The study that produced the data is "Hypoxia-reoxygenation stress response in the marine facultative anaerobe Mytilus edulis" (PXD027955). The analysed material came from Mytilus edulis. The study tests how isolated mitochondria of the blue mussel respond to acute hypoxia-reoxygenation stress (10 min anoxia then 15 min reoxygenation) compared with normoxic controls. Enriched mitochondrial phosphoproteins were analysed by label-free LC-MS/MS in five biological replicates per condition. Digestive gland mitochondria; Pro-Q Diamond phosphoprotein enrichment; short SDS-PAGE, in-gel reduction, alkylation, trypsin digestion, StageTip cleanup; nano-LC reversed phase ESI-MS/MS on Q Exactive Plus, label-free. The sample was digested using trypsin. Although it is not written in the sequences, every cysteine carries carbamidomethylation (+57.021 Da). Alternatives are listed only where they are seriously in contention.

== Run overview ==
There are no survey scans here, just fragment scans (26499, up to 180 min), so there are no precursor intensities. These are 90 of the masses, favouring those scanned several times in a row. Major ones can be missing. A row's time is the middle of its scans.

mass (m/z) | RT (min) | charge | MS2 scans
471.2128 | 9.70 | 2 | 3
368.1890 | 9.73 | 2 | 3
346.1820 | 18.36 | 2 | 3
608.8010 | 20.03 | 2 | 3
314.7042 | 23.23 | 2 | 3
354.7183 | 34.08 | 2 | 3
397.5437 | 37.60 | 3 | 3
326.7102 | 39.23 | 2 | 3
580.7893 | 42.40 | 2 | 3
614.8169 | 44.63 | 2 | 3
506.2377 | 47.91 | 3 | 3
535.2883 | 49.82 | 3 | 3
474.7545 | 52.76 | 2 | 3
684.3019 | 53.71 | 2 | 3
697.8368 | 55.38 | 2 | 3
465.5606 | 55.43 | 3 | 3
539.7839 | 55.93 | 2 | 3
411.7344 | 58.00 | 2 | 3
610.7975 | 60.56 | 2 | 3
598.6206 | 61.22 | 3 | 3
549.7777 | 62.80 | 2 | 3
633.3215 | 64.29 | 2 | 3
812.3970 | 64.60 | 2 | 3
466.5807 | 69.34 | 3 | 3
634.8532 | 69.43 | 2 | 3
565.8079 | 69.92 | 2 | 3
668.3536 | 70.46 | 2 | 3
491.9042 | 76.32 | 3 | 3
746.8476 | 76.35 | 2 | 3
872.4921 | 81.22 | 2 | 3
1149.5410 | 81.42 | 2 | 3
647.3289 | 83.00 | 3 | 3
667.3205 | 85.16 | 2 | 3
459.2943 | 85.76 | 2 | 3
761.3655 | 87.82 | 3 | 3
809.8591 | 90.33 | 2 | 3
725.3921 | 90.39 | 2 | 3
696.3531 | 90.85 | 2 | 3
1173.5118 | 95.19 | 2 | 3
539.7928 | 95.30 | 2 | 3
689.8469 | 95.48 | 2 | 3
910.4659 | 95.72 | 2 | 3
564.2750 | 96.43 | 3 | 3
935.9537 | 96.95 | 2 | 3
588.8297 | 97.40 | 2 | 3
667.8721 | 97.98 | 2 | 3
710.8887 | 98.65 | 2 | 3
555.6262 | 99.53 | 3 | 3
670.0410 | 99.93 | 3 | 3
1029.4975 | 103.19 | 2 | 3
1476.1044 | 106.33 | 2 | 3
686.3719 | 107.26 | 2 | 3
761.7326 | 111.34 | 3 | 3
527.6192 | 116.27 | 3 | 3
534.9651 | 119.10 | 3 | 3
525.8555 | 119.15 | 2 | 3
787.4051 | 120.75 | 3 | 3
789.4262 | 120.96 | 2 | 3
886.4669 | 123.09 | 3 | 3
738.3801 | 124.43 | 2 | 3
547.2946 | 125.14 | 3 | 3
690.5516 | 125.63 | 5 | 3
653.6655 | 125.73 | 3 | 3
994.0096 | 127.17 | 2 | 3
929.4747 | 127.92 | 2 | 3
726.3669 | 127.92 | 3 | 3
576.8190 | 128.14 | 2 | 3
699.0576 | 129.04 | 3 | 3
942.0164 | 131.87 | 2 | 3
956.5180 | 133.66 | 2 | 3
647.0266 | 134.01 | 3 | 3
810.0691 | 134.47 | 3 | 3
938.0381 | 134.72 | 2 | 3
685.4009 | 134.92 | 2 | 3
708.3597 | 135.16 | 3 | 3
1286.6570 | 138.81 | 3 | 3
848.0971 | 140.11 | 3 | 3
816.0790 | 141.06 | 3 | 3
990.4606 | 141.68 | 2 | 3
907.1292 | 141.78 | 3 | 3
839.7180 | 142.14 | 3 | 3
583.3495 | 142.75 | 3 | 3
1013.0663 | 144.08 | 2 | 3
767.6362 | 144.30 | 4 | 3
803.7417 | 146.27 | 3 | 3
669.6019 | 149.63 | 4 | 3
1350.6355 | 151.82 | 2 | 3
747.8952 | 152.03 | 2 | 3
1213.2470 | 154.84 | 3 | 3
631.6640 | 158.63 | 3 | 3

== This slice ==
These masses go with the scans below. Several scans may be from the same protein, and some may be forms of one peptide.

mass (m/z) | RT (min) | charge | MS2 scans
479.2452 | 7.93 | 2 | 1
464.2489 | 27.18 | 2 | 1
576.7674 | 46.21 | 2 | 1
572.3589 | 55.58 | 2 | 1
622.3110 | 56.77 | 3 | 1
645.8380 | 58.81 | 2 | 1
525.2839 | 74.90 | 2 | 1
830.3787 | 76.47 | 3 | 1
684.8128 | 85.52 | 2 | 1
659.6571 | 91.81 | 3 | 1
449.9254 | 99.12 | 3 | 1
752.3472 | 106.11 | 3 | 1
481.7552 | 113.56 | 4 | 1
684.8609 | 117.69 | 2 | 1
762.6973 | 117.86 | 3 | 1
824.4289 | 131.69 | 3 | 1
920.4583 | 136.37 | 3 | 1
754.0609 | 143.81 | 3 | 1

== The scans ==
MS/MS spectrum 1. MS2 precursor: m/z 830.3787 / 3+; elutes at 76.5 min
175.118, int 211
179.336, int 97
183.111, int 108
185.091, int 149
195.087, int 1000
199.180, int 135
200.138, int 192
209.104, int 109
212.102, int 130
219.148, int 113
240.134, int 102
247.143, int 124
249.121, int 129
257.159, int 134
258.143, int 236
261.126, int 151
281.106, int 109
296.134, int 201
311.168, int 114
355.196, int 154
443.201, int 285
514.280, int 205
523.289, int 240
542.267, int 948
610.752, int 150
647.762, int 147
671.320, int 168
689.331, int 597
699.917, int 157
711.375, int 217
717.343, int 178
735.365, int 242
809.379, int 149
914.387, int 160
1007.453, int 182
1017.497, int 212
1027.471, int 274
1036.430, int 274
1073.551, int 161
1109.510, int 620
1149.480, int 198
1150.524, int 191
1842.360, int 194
Peak identities:
523.29: y4
914.39: y7 +DEM[Oxidation]
1027.47: y8 +L
195.09: b2 +HG
296.13: b3 +T
443.20: b4 +F
542.27: b5 +V
689.33: b6 +F
1149.48: b10
610.75: b11(2+) +A
257.16: y2-18
258.14: y2-17
735.37: y6-64
671.32: b6-18
219.15: internal-FV-28
247.14: internal-FV
249.12: internal-TF
Interpretation: HGTFVFGCENANKLDEM[Oxidation]TFQK, near certain
From: GNA12 (MEDL_1089, A0A8S3PPU4)

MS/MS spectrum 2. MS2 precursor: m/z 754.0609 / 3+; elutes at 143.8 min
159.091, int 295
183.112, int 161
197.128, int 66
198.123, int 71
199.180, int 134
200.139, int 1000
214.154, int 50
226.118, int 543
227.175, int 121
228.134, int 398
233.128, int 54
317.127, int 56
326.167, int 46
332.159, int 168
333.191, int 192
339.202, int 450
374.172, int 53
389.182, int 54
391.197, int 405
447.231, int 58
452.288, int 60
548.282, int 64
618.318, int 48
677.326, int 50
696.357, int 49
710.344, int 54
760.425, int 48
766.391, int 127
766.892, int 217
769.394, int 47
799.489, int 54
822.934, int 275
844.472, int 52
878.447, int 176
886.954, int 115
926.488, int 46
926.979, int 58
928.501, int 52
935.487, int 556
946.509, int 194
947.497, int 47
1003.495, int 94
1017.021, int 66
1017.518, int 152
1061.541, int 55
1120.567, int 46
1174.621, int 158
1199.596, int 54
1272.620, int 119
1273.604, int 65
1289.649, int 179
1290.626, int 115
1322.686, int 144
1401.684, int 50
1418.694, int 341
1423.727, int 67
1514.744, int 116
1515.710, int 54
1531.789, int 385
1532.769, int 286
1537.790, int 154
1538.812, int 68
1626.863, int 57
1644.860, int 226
Peak identities:
333.19: y2 +WK
447.23: y3 +N
548.28: y4 +T
677.33: y5 +E
946.51: y7 +RI
1061.54: y8 +D
1174.62: y9 +I
1289.65: y10 +D
1418.69: y11 +E
1531.79: y12 +I
766.39: y12(2+)
1644.86: y13 +I
822.93: y13(2+)
886.95: y14(2+) +Q
935.49: y15(2+) +P
1017.02: y16(2+) +Y
228.13: b2 +NL
391.20: b3 +Y
928.50: y7-18
1272.62: y10-17
1514.74: y12-17
1626.86: y13-18
878.45: y14-17(2+)
926.49: y15-18(2+)
926.98: y15-17(2+)
374.17: b3-17
200.14: a2
198.12: internal-PQ-28
199.18: internal-II-28
226.12: internal-PQ
227.18: internal-II
339.20: internal-PQI
389.18: internal-YPQ
452.29: internal-PQII
696.36: internal-PQIIED
159.09: imm(W)
766.89: y12(2+) 13C
1017.52: y16(2+) 13C
Interpretation: NLYPQIIEDIDRIETNWK, near certain
From: FBXW1_11 (MEDL_4710, A0A8S3Q253)

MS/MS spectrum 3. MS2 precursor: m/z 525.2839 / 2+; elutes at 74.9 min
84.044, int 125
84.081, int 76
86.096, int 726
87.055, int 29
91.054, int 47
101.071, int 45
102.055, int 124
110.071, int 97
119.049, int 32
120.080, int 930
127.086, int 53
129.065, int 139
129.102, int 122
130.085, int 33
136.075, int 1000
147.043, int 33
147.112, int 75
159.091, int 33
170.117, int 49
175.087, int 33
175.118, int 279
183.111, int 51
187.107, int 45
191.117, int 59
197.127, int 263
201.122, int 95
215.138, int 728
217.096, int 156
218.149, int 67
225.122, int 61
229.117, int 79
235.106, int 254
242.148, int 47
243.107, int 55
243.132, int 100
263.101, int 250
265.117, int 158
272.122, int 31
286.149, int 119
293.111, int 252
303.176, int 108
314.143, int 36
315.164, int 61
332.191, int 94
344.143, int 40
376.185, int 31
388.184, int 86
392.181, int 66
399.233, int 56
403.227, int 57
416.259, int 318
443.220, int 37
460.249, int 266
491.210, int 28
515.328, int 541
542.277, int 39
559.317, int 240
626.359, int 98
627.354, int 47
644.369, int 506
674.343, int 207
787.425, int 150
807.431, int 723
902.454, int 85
Peak identities:
175.12: y1 +R
303.18: y2 +Q
416.26: y3 +L
515.33: y4 +V
644.37: y5 +E
807.43: y6 +Y
243.13: b2 +EI
286.15: y2-17
399.23: y3-17
626.36: y5-18
225.12: b2-18
388.18: b3-18
102.06: a1
215.14: a2
201.12: internal-EV-28
229.12: internal-EV
242.15: internal-LQ
265.12: internal-YE-28
293.11: internal-YE
392.18: internal-YEV
84.04: imm(E-18)
86.10: imm(L/I)
101.07: imm(Q)
136.08: imm(Y)
Interpretation: EIYEVLQR, near certain
From: EHD1 (MEDL_62611, A0A8S3UZJ1)
Probable second peptide in the scan: FDLDVGANAK (2+), giving y1 147.11, y2 218.15, b2 263.10, y3 332.19, b3 376.19, y4 403.23, y5 460.25, b4 491.21, y6 559.32, y7 674.34, y8 787.43, y9 902.45

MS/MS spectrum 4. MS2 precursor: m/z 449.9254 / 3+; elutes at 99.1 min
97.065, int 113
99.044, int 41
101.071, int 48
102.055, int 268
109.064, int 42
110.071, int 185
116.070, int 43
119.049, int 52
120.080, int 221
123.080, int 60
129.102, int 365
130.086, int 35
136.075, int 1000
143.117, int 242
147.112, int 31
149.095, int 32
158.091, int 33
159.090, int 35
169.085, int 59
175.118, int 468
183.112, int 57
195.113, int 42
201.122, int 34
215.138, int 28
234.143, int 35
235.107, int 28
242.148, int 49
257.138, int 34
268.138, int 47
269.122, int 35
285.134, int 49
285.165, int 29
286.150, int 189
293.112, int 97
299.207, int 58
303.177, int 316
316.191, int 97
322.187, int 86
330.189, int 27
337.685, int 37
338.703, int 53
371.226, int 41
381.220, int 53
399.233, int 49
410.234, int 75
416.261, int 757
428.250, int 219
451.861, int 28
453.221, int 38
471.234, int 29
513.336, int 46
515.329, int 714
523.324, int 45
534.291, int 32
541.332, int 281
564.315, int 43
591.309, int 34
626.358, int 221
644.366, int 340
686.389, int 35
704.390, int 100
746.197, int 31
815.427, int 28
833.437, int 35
Relative to scan 3, this peptide measures about 298.20 Da heavier. Shared peaks include that scan's y1, y2, y3, y4 and y5. Shifted by that mass: scan 3's b2 to 541.33 (b5 here).
Peak identities:
175.12: y1 +R
303.18: y2 +Q
416.26: y3 +L
515.33: y4 +V
644.37: y5 +E
299.21: b3 +GLK
428.25: b4 +E
541.33: b5 +I
704.39: b6 +Y
833.44: b7 +E
158.09: y1-17
285.17: y2-18
286.15: y2-17
399.23: y3-17
626.36: y5-18
410.23: b4-18
523.32: b5-18
686.39: b6-18
815.43: b7-18
143.12: a2
513.34: a5
242.15: internal-LQ
293.11: internal-YE
371.23: internal-LKE
534.29: internal-KEIY
101.07: imm(Q)
102.06: imm(E)
136.08: imm(Y)
Interpretation: GLKEIYEVLQR, near certain
From: EHD1 (MEDL_62611, A0A8S3UZJ1)

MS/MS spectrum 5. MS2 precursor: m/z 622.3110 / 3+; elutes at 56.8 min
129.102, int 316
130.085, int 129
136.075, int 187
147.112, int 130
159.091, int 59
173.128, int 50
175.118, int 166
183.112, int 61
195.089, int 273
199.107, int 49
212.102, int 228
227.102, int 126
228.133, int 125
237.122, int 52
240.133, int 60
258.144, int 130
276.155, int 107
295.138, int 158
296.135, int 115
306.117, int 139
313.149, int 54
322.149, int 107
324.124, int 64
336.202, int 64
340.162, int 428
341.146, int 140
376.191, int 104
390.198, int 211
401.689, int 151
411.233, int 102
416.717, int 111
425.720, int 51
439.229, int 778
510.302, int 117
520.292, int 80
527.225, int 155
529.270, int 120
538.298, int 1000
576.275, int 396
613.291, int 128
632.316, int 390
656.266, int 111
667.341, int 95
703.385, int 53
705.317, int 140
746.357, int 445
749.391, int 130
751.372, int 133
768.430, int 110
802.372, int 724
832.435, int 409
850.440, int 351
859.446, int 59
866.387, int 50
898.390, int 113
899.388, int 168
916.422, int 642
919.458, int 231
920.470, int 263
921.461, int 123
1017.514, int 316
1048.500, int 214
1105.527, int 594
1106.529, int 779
Peak identities:
147.11: y1 +K
276.16: y2 +E
390.20: y3 +N
576.28: y4 +W
705.32: y5 +E
802.37: y6 +P
401.69: y6(2+)
916.42: y7 +N
340.16: b3 +TTH
439.23: b4 +V
538.30: b5 +V
749.39: b7 +PN
850.44: b8 +T
425.72: b8(2+)
129.10: y1-18
130.09: y1-17
258.14: y2-18
899.39: y7-17
322.15: b3-18
520.29: b5-18
832.44: b8-18
416.72: b8-18(2+)
411.23: a4
510.30: a5
199.11: internal-PE-28
212.10: internal-PN
227.10: internal-PE
295.14: internal-PNT-18
313.15: internal-PNT
336.20: internal-HVV
341.15: internal-NPE
527.23: internal-NPEW
656.27: internal-PEWNE
159.09: imm(W)
Interpretation: TTHVVPNTVNPEWNEK, near certain
From: BAIAP3 (MEDL_2765, A0A8S3PVJ2)

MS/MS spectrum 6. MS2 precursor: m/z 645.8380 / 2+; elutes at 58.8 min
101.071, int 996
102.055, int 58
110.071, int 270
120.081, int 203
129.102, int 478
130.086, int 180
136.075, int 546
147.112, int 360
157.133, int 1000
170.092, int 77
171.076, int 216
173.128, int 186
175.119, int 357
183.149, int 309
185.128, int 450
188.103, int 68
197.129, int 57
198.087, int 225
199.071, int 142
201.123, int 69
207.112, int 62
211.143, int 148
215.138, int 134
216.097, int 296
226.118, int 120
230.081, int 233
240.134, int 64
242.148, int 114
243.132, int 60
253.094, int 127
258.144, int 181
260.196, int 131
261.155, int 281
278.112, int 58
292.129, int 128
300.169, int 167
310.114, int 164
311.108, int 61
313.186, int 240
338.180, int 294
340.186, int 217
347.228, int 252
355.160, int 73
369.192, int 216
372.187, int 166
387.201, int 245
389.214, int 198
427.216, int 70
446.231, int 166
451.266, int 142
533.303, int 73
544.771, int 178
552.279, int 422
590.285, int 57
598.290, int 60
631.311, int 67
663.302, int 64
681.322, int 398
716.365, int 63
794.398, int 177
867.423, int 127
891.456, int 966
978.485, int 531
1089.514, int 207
Peak identities:
147.11: y1 +K
261.16: y2 +N
389.21: y3 +Q
552.28: y4 +Y
681.32: y5 +E
794.40: y6 +I
891.46: y7 +P
446.23: y7(2+)
978.49: y8 +S
185.13: b2 +AL
313.19: b3 +Q
129.10: y1-18
130.09: y1-17
372.19: y3-17
663.30: y5-18
1089.51: y9-17
544.77: y9-18(2+)
157.13: a2
183.15: internal-PI-28
188.10: internal-QS-28
198.09: internal-QS-18
211.14: internal-PI
215.14: internal-IE-28
216.10: internal-QS
242.15: internal-LQ
243.13: internal-IE
292.13: internal-YQ
340.19: internal-PIE
427.22: internal-SPIE
631.31: internal-PIEYQ
101.07: imm(Q)
102.06: imm(E)
136.08: imm(Y)
Interpretation: ALQSPIEYQNK, near certain
From: TRIO (MEDL_15684, A0A8S3QWA5)

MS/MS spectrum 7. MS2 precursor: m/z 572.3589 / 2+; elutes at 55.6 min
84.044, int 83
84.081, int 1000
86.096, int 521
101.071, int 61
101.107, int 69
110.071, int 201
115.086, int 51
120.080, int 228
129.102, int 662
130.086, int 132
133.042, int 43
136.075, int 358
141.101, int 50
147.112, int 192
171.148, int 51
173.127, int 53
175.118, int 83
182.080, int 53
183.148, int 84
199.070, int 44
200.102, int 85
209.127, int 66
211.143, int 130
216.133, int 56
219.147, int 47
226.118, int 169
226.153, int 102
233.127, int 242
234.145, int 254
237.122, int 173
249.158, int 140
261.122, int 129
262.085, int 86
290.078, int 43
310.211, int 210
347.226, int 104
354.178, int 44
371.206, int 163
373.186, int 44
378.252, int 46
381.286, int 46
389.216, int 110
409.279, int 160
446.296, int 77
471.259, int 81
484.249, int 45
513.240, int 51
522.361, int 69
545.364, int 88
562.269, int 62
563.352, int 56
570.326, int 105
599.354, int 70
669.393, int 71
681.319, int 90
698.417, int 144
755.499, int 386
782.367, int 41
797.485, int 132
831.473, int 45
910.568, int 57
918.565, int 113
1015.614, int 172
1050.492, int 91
Peak identities:
147.11: y1 +K
234.15: y2 +S
347.23: y3 +L
1015.61: y9
669.39: b6
797.49: b7 +K
910.57: b8 +L
129.10: y1-18
130.09: y1-17
216.13: y2-18
226.12: b2-17
101.11: a1
563.35: precursor-18(2+)
84.04: imm(E-18)
84.08: imm(K-17)
86.10: imm(L/I)
Interpretation: KNALIEKLSK, very likely
From: Uncharacterized protein (MEDL_17639, A0A8S3R5Y6)

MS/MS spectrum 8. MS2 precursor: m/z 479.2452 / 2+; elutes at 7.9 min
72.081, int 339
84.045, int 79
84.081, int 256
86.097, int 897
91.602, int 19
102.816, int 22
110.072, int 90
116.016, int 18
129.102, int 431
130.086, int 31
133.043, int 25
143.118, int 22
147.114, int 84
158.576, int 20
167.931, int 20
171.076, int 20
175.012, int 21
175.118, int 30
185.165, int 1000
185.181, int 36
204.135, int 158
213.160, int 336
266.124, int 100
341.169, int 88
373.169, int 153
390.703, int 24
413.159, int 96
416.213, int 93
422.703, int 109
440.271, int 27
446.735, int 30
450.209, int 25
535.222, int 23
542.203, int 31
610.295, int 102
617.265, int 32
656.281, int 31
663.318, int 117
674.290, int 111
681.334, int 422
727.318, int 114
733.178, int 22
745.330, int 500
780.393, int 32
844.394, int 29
Peak identities:
147.11: y1 +K
204.14: y2 +G
617.27: y5 +HM[Oxidation]E
674.29: y6 +G
745.33: y7 +A
373.17: y7(2+)
844.39: y8 +V
422.70: y8(2+)
213.16: b2 +LV
129.10: y1-18
130.09: y1-17
416.21: y4-64
610.30: y6-64
656.28: y6-18
681.33: y7-64
727.32: y7-18
341.17: y7-64(2+)
390.70: y8-64(2+)
185.17: a2
266.12: internal-AGH
413.16: internal-AGHM[Oxidation]
72.08: imm(V)
84.05: imm(E-18)
84.08: imm(K-17)
86.10: imm(L/I)
110.07: imm(H)
Interpretation: LVAGHM[Oxidation]EGK, near certain
From: PDP (MEDL_41811, A0A8S3TES0)

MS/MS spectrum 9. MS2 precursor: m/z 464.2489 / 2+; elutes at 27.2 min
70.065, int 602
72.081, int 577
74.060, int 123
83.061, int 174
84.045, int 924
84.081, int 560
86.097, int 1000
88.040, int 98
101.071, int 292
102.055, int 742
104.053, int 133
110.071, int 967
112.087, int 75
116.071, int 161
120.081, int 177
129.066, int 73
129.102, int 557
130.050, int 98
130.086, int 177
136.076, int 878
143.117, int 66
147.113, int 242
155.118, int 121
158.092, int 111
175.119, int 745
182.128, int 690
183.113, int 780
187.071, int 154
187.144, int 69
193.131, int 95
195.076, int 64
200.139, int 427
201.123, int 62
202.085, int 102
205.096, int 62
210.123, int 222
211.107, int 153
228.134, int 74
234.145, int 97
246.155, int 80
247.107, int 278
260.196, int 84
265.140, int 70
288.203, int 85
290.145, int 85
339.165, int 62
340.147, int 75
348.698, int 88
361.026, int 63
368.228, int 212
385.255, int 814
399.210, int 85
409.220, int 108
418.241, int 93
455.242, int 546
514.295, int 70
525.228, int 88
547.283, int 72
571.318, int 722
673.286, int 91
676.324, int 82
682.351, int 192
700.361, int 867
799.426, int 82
Peak identities:
175.12: y1 +R
288.20: y2 +L
385.26: y3 +P
514.30: y4 +E
571.32: y5 +G
700.36: y6 +E
799.43: y7 +V
228.13: b2 +QV
158.09: y1-17
368.23: y3-17
682.35: y6-18
210.12: b2-18
211.11: b2-17
339.17: b3-18
340.15: b3-17
525.23: b5-18
101.07: a1
200.14: a2
455.24: precursor-18(2+)
187.07: internal-EG
70.07: imm(P)
72.08: imm(V)
84.05: imm(E-18)
86.10: imm(L/I)
102.06: imm(E)
112.09: imm(R-17)
Interpretation: QVEGEPLR, near certain
From: TRIO (MEDL_15684, A0A8S3QWA5)

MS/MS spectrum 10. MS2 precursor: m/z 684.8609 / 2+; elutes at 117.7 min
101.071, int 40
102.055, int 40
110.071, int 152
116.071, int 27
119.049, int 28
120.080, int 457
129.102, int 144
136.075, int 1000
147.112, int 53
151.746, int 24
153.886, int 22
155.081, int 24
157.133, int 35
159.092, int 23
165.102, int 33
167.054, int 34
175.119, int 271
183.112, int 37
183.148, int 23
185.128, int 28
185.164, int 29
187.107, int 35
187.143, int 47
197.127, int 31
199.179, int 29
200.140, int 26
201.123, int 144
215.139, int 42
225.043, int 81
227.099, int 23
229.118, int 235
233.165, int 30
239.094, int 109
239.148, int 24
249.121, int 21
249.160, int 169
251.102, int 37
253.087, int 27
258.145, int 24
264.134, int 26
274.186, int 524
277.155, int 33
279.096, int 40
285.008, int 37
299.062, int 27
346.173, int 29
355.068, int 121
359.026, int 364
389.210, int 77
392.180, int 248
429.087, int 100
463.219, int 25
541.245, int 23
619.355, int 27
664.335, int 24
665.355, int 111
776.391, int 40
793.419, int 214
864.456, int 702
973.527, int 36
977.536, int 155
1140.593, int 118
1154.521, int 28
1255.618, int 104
Peak identities:
175.12: y1 +R
274.19: y2 +V
389.21: y3 +D
665.36: y5 +YL
793.42: y6 +Q
864.46: y7 +A
977.54: y8 +I
1140.59: y9 +Y
1255.62: y10 +D
229.12: b2 +ID
392.18: b3 +Y
776.39: y6-17
201.12: a2
157.13: internal-IA-28
185.13: internal-IA
249.16: internal-YI-28
251.10: internal-DY-28
277.16: internal-YI
279.10: internal-DY
463.22: internal-DYIA
101.07: imm(Q)
136.08: imm(Y)
Interpretation: IDYIAQYLDVR, near certain
From: beta-N-acetylhexosaminidase (MEDL_28857, A0A8S3S1X1)

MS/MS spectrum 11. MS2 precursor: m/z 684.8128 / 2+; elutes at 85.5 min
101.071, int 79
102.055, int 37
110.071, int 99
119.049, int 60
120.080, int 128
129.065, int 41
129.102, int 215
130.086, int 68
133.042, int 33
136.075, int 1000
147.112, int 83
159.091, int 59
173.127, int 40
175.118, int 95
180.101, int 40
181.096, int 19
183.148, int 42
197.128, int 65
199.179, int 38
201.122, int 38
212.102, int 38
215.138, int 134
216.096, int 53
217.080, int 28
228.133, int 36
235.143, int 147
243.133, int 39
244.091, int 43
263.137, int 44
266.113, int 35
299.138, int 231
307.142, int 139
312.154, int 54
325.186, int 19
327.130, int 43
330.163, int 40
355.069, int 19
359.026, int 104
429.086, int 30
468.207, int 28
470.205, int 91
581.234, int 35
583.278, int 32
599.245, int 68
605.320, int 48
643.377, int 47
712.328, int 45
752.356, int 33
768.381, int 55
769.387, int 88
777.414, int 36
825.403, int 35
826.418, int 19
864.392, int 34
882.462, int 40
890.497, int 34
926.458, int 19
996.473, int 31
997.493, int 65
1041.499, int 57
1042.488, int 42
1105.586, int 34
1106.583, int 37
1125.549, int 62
Peak identities:
147.11: y1 +K
307.14: y2 +C
470.21: y3 +Y
599.25: y4 +E
712.33: y5 +I
825.40: y6 +L
926.46: y7 +T
327.13: b2 +YY
129.10: y1-18
130.09: y1-17
581.23: y4-18
299.14: a2
197.13: internal-TL-18
215.14: internal-TL
217.08: internal-DT
243.13: internal-IE
312.15: internal-DTL-18
330.16: internal-DTL
102.06: imm(E)
133.04: imm(C(cam))
136.08: imm(Y)
Interpretation: YYDTLIEYCK isolated at M+1, near certain
From: KIF4 (MEDL_65382, A0A8S3V8A4)

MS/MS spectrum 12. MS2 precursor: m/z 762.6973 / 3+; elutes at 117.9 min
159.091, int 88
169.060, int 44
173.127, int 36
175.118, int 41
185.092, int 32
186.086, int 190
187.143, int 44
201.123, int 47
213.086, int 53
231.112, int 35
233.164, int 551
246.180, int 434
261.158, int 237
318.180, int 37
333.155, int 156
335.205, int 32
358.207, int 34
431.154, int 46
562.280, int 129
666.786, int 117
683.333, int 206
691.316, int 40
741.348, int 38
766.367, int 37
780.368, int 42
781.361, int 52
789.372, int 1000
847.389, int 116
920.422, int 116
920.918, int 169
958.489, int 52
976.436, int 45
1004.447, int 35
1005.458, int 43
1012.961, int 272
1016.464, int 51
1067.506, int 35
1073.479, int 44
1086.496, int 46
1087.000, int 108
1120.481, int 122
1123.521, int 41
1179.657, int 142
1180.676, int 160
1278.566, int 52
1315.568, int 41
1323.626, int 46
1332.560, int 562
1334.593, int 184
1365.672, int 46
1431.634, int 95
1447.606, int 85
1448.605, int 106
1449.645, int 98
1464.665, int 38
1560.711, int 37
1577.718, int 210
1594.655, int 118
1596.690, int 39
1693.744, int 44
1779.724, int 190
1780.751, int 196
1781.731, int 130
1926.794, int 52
Peak identities: none
Interpretation: no peptide assigned

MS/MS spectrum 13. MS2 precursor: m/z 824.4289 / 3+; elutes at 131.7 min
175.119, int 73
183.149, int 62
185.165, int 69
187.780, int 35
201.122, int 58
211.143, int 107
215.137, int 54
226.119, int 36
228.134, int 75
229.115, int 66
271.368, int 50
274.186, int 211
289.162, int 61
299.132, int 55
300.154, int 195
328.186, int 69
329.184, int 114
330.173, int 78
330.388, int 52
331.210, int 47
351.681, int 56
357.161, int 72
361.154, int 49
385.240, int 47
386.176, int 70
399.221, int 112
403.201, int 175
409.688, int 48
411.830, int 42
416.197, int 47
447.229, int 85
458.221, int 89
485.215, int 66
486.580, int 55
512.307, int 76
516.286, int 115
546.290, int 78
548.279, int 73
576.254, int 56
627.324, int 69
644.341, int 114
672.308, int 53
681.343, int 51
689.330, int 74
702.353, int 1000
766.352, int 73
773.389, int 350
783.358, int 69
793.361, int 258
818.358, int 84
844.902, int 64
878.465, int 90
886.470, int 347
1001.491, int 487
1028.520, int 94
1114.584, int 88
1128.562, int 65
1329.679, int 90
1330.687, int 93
Peak identities: none
Interpretation: no peptide assigned

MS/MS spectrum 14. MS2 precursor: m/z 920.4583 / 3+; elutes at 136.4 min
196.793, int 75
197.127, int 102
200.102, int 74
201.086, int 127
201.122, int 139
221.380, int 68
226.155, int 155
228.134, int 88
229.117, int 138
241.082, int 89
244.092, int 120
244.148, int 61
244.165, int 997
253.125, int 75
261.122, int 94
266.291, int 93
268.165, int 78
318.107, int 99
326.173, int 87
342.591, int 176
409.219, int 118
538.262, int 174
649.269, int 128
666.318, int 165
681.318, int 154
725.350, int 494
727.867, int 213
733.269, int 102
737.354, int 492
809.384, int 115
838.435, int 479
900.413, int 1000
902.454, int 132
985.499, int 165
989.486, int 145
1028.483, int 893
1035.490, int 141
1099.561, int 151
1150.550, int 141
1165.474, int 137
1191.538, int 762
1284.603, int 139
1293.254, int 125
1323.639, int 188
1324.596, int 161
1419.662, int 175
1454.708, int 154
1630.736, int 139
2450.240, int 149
Peak identities:
409.22: y3 +SFR
538.26: y4 +E
666.32: y5 +Q
737.35: y6 +A
900.41: y7 +Y
1028.48: y8 +Q
1191.54: y9 +Y
1419.66: y11 +DL
725.35: b8
838.44: b9 +L
1454.71: b14
727.87: b14(2+)
261.12: y4-17(2+)
244.17: a3
200.10: internal-AQ
201.12: internal-DL-28
229.12: internal-DL
244.09: internal-QD
Interpretation: IGTTTGGHLPYIQDLYQYAQESFR isolated at M+1, very likely
From: BAIAP3 (MEDL_2765, A0A8S3PVJ2)

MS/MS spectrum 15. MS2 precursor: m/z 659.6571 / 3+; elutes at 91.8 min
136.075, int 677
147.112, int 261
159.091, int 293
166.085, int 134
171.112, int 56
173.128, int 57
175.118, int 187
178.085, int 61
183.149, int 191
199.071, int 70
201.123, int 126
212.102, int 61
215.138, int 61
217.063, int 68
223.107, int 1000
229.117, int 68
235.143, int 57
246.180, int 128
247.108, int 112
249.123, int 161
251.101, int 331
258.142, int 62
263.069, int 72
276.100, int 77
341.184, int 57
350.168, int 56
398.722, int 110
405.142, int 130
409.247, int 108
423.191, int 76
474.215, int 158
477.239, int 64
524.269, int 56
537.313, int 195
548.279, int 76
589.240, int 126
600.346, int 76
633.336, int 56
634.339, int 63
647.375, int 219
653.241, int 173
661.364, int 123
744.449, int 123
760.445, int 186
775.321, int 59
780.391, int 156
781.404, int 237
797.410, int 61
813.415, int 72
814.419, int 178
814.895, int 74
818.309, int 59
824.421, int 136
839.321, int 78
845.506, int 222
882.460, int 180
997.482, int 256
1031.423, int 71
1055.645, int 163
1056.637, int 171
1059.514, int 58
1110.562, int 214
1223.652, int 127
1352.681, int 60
Peak identities:
147.11: y1 +K
246.18: y2 +V
409.25: y3 +Y
524.27: y4 +D
781.40: y6 +EK
882.46: y7 +T
997.48: y8 +D
1110.56: y9 +L
1223.65: y10 +L
1352.68: y11 +E
251.10: b2 +SY
350.17: b3 +V
223.11: a2
405.14: internal-M[Oxidation]QE
474.22: internal-DTEK
136.08: imm(Y)
Interpretation: SYVM[Oxidation]QELLDTEKDYVK, near certain
From: TRIO (MEDL_15684, A0A8S3QWA5)

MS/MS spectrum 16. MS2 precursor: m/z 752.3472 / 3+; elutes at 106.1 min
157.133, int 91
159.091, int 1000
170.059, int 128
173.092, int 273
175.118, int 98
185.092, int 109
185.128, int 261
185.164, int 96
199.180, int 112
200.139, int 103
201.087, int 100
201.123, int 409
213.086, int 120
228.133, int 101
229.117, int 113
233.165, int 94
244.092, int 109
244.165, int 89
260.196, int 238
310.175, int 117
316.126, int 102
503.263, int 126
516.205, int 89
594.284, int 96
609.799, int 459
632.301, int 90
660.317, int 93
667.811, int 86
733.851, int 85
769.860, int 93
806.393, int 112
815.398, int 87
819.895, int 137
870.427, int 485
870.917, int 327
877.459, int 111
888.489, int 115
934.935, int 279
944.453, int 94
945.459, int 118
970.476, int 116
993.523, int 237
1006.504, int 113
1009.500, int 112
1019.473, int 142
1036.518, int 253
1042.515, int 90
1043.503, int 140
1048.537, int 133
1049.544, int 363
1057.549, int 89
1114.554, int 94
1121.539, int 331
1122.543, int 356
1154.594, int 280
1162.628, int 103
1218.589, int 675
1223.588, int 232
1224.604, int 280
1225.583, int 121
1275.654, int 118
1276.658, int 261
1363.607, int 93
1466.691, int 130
Peak identities:
260.20: y2 +IK
993.52: y7
1122.54: y8 +E
1223.59: y9 +T
1466.69: y11 +DQ
733.85: y11(2+)
819.90: y13(2+) +TA
870.43: y14(2+) +T
934.94: y15(2+) +E
201.09: b2 +AE
516.21: b4 +WE
667.81: y10-17(2+)
1019.47: y16-17(2+)
173.09: a2
159.09: imm(W)
Interpretation: AEWETTADQTEFERDWIK, near certain
From: beta-N-acetylhexosaminidase (MEDL_28857, A0A8S3S1X1)

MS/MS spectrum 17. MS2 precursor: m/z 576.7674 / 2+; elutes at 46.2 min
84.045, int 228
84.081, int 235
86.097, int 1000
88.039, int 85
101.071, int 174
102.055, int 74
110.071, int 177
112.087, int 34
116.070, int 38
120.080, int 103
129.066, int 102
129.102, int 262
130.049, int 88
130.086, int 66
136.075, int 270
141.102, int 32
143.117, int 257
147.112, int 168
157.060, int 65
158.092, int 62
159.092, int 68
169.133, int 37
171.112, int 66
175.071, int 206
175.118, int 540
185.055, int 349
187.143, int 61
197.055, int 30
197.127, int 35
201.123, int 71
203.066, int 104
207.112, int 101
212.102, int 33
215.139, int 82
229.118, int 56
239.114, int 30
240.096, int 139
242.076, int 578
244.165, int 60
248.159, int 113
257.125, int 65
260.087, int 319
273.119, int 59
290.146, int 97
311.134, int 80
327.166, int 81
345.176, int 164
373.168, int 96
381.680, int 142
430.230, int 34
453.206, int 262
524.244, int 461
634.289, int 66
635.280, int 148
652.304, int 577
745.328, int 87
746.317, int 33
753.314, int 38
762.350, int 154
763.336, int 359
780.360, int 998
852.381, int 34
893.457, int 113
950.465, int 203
Peak identities:
175.12: y1 +R
290.15: y2 +D
453.21: y3 +Y
524.24: y4 +A
652.30: y5 +Q
780.36: y6 +Q
950.47: y8 +GI
203.07: b2 +DS
260.09: b3 +G
373.17: b4 +I
158.09: y1-17
273.12: y2-17
634.29: y5-18
635.28: y5-17
762.35: y6-18
763.34: y6-17
381.68: y6-18(2+)
185.06: b2-18
242.08: b3-18
88.04: a1
175.07: a2
345.18: a4
143.12: internal-GI-28
171.11: internal-GI
257.13: internal-QQ
84.05: imm(Q-17)
86.10: imm(L/I)
101.07: imm(Q)
112.09: imm(R-17)
136.08: imm(Y)
Interpretation: DSGIQQAYDR, near certain
From: GNA12 (MEDL_1089, A0A8S3PPU4)

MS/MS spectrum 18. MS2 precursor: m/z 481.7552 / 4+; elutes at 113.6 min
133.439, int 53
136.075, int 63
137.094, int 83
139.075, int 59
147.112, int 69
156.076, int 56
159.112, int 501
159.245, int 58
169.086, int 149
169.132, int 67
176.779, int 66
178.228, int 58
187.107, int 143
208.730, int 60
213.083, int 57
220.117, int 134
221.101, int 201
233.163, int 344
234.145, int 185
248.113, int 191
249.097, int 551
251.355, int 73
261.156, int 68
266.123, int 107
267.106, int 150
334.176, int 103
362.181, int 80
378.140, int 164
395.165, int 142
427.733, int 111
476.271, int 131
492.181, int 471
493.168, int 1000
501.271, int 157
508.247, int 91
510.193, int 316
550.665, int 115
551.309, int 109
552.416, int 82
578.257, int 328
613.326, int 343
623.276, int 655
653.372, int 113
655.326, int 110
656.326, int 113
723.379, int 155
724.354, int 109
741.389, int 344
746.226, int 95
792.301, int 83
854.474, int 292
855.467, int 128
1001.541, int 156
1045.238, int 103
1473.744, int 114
Peak identities:
147.11: y1 +K
234.15: y2 +S
476.27: y4 +EI
613.33: y5 +H
741.39: y6 +Q
854.47: y7 +I
427.73: y7(2+)
1001.54: y8 +F
501.27: y8(2+)
266.12: b2 +QH
395.17: b3 +E
510.19: b4 +D
623.28: b5 +L
723.38: y6-18
724.35: y6-17
248.11: b2-18
249.10: b2-17
378.14: b3-17
492.18: b4-18
493.17: b4-17
159.11: internal-SV-28
187.11: internal-SV
267.11: internal-HE
334.18: internal-SVF
508.25: internal-IQHE
Interpretation: QHEDLISVFIQHEISK isolated at M+1, near certain
From: BAIAP3 (MEDL_2765, A0A8S3PVJ2)

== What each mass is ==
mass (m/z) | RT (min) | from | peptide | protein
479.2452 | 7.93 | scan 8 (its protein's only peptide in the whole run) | LVAGHM[Oxidation]EGK | PDP (A0A8S3TES0) (rests on one peptide)
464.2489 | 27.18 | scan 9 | QVEGEPLR | TRIO (A0A8S3QWA5)
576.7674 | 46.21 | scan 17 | DSGIQQAYDR | GNA12 (A0A8S3PPU4)
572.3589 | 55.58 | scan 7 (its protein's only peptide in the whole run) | KNALIEKLSK | Uncharacterized protein (A0A8S3R5Y6) (rests on one peptide)
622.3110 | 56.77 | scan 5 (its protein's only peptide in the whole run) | TTHVVPNTVNPEWNEK | BAIAP3 (A0A8S3PVJ2) (rests on one peptide)
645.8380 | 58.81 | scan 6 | ALQSPIEYQNK | TRIO (A0A8S3QWA5)
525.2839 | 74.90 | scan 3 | EIYEVLQR | EHD1 (A0A8S3UZJ1)
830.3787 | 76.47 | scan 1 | HGTFVFGCENANKLDEM[Oxidation]TFQK | GNA12 (A0A8S3PPU4)
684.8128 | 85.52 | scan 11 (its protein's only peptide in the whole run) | YYDTLIEYCK isolated at M+1 | KIF4 (A0A8S3V8A4) (rests on one peptide)
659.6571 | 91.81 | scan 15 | SYVM[Oxidation]QELLDTEKDYVK | TRIO (A0A8S3QWA5)
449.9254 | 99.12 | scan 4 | GLKEIYEVLQR | EHD1 (A0A8S3UZJ1)
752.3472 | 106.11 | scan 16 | AEWETTADQTEFERDWIK | beta-N-acetylhexosaminidase (A0A8S3S1X1)
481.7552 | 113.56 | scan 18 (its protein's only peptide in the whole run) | QHEDLISVFIQHEISK isolated at M+1 | BAIAP3 (A0A8S3PVJ2) (rests on one peptide)
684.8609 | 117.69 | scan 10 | IDYIAQYLDVR | beta-N-acetylhexosaminidase (A0A8S3S1X1)
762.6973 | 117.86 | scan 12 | unassigned | -
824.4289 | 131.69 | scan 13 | unassigned | -
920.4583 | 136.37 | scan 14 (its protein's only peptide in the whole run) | IGTTTGGHLPYIQDLYQYAQESFR isolated at M+1 | BAIAP3 (A0A8S3PVJ2) (rests on one peptide)
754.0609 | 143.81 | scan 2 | NLYPQIIEDIDRIETNWK | FBXW1_11 (A0A8S3Q253)

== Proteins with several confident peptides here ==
- Scans 1 and 17: 2 peptides of GNA12 (MEDL_1089, A0A8S3PPU4). These scans cover residues 108-128 and 139-148 of its 288 residues.
- Scans 3 and 4: 2 peptides of EHD1 (MEDL_62611, A0A8S3UZJ1). These scans cover residues 295-305 of its 495 residues.
- Scans 5, 14 and 18: 3 peptides of BAIAP3 (MEDL_2765, A0A8S3PVJ2). These scans cover residues 127-150, 254-269 and 394-409 of its 1208 residues.
- Scans 6, 9 and 15: 3 peptides of TRIO (MEDL_15684, A0A8S3QWA5). These scans cover residues 295-310, 493-500 and 544-554 of its 561 residues.
- Scans 10 and 16: 2 peptides of beta-N-acetylhexosaminidase (MEDL_28857, A0A8S3S1X1). These scans cover residues 48-58 and 739-756 of its 985 residues.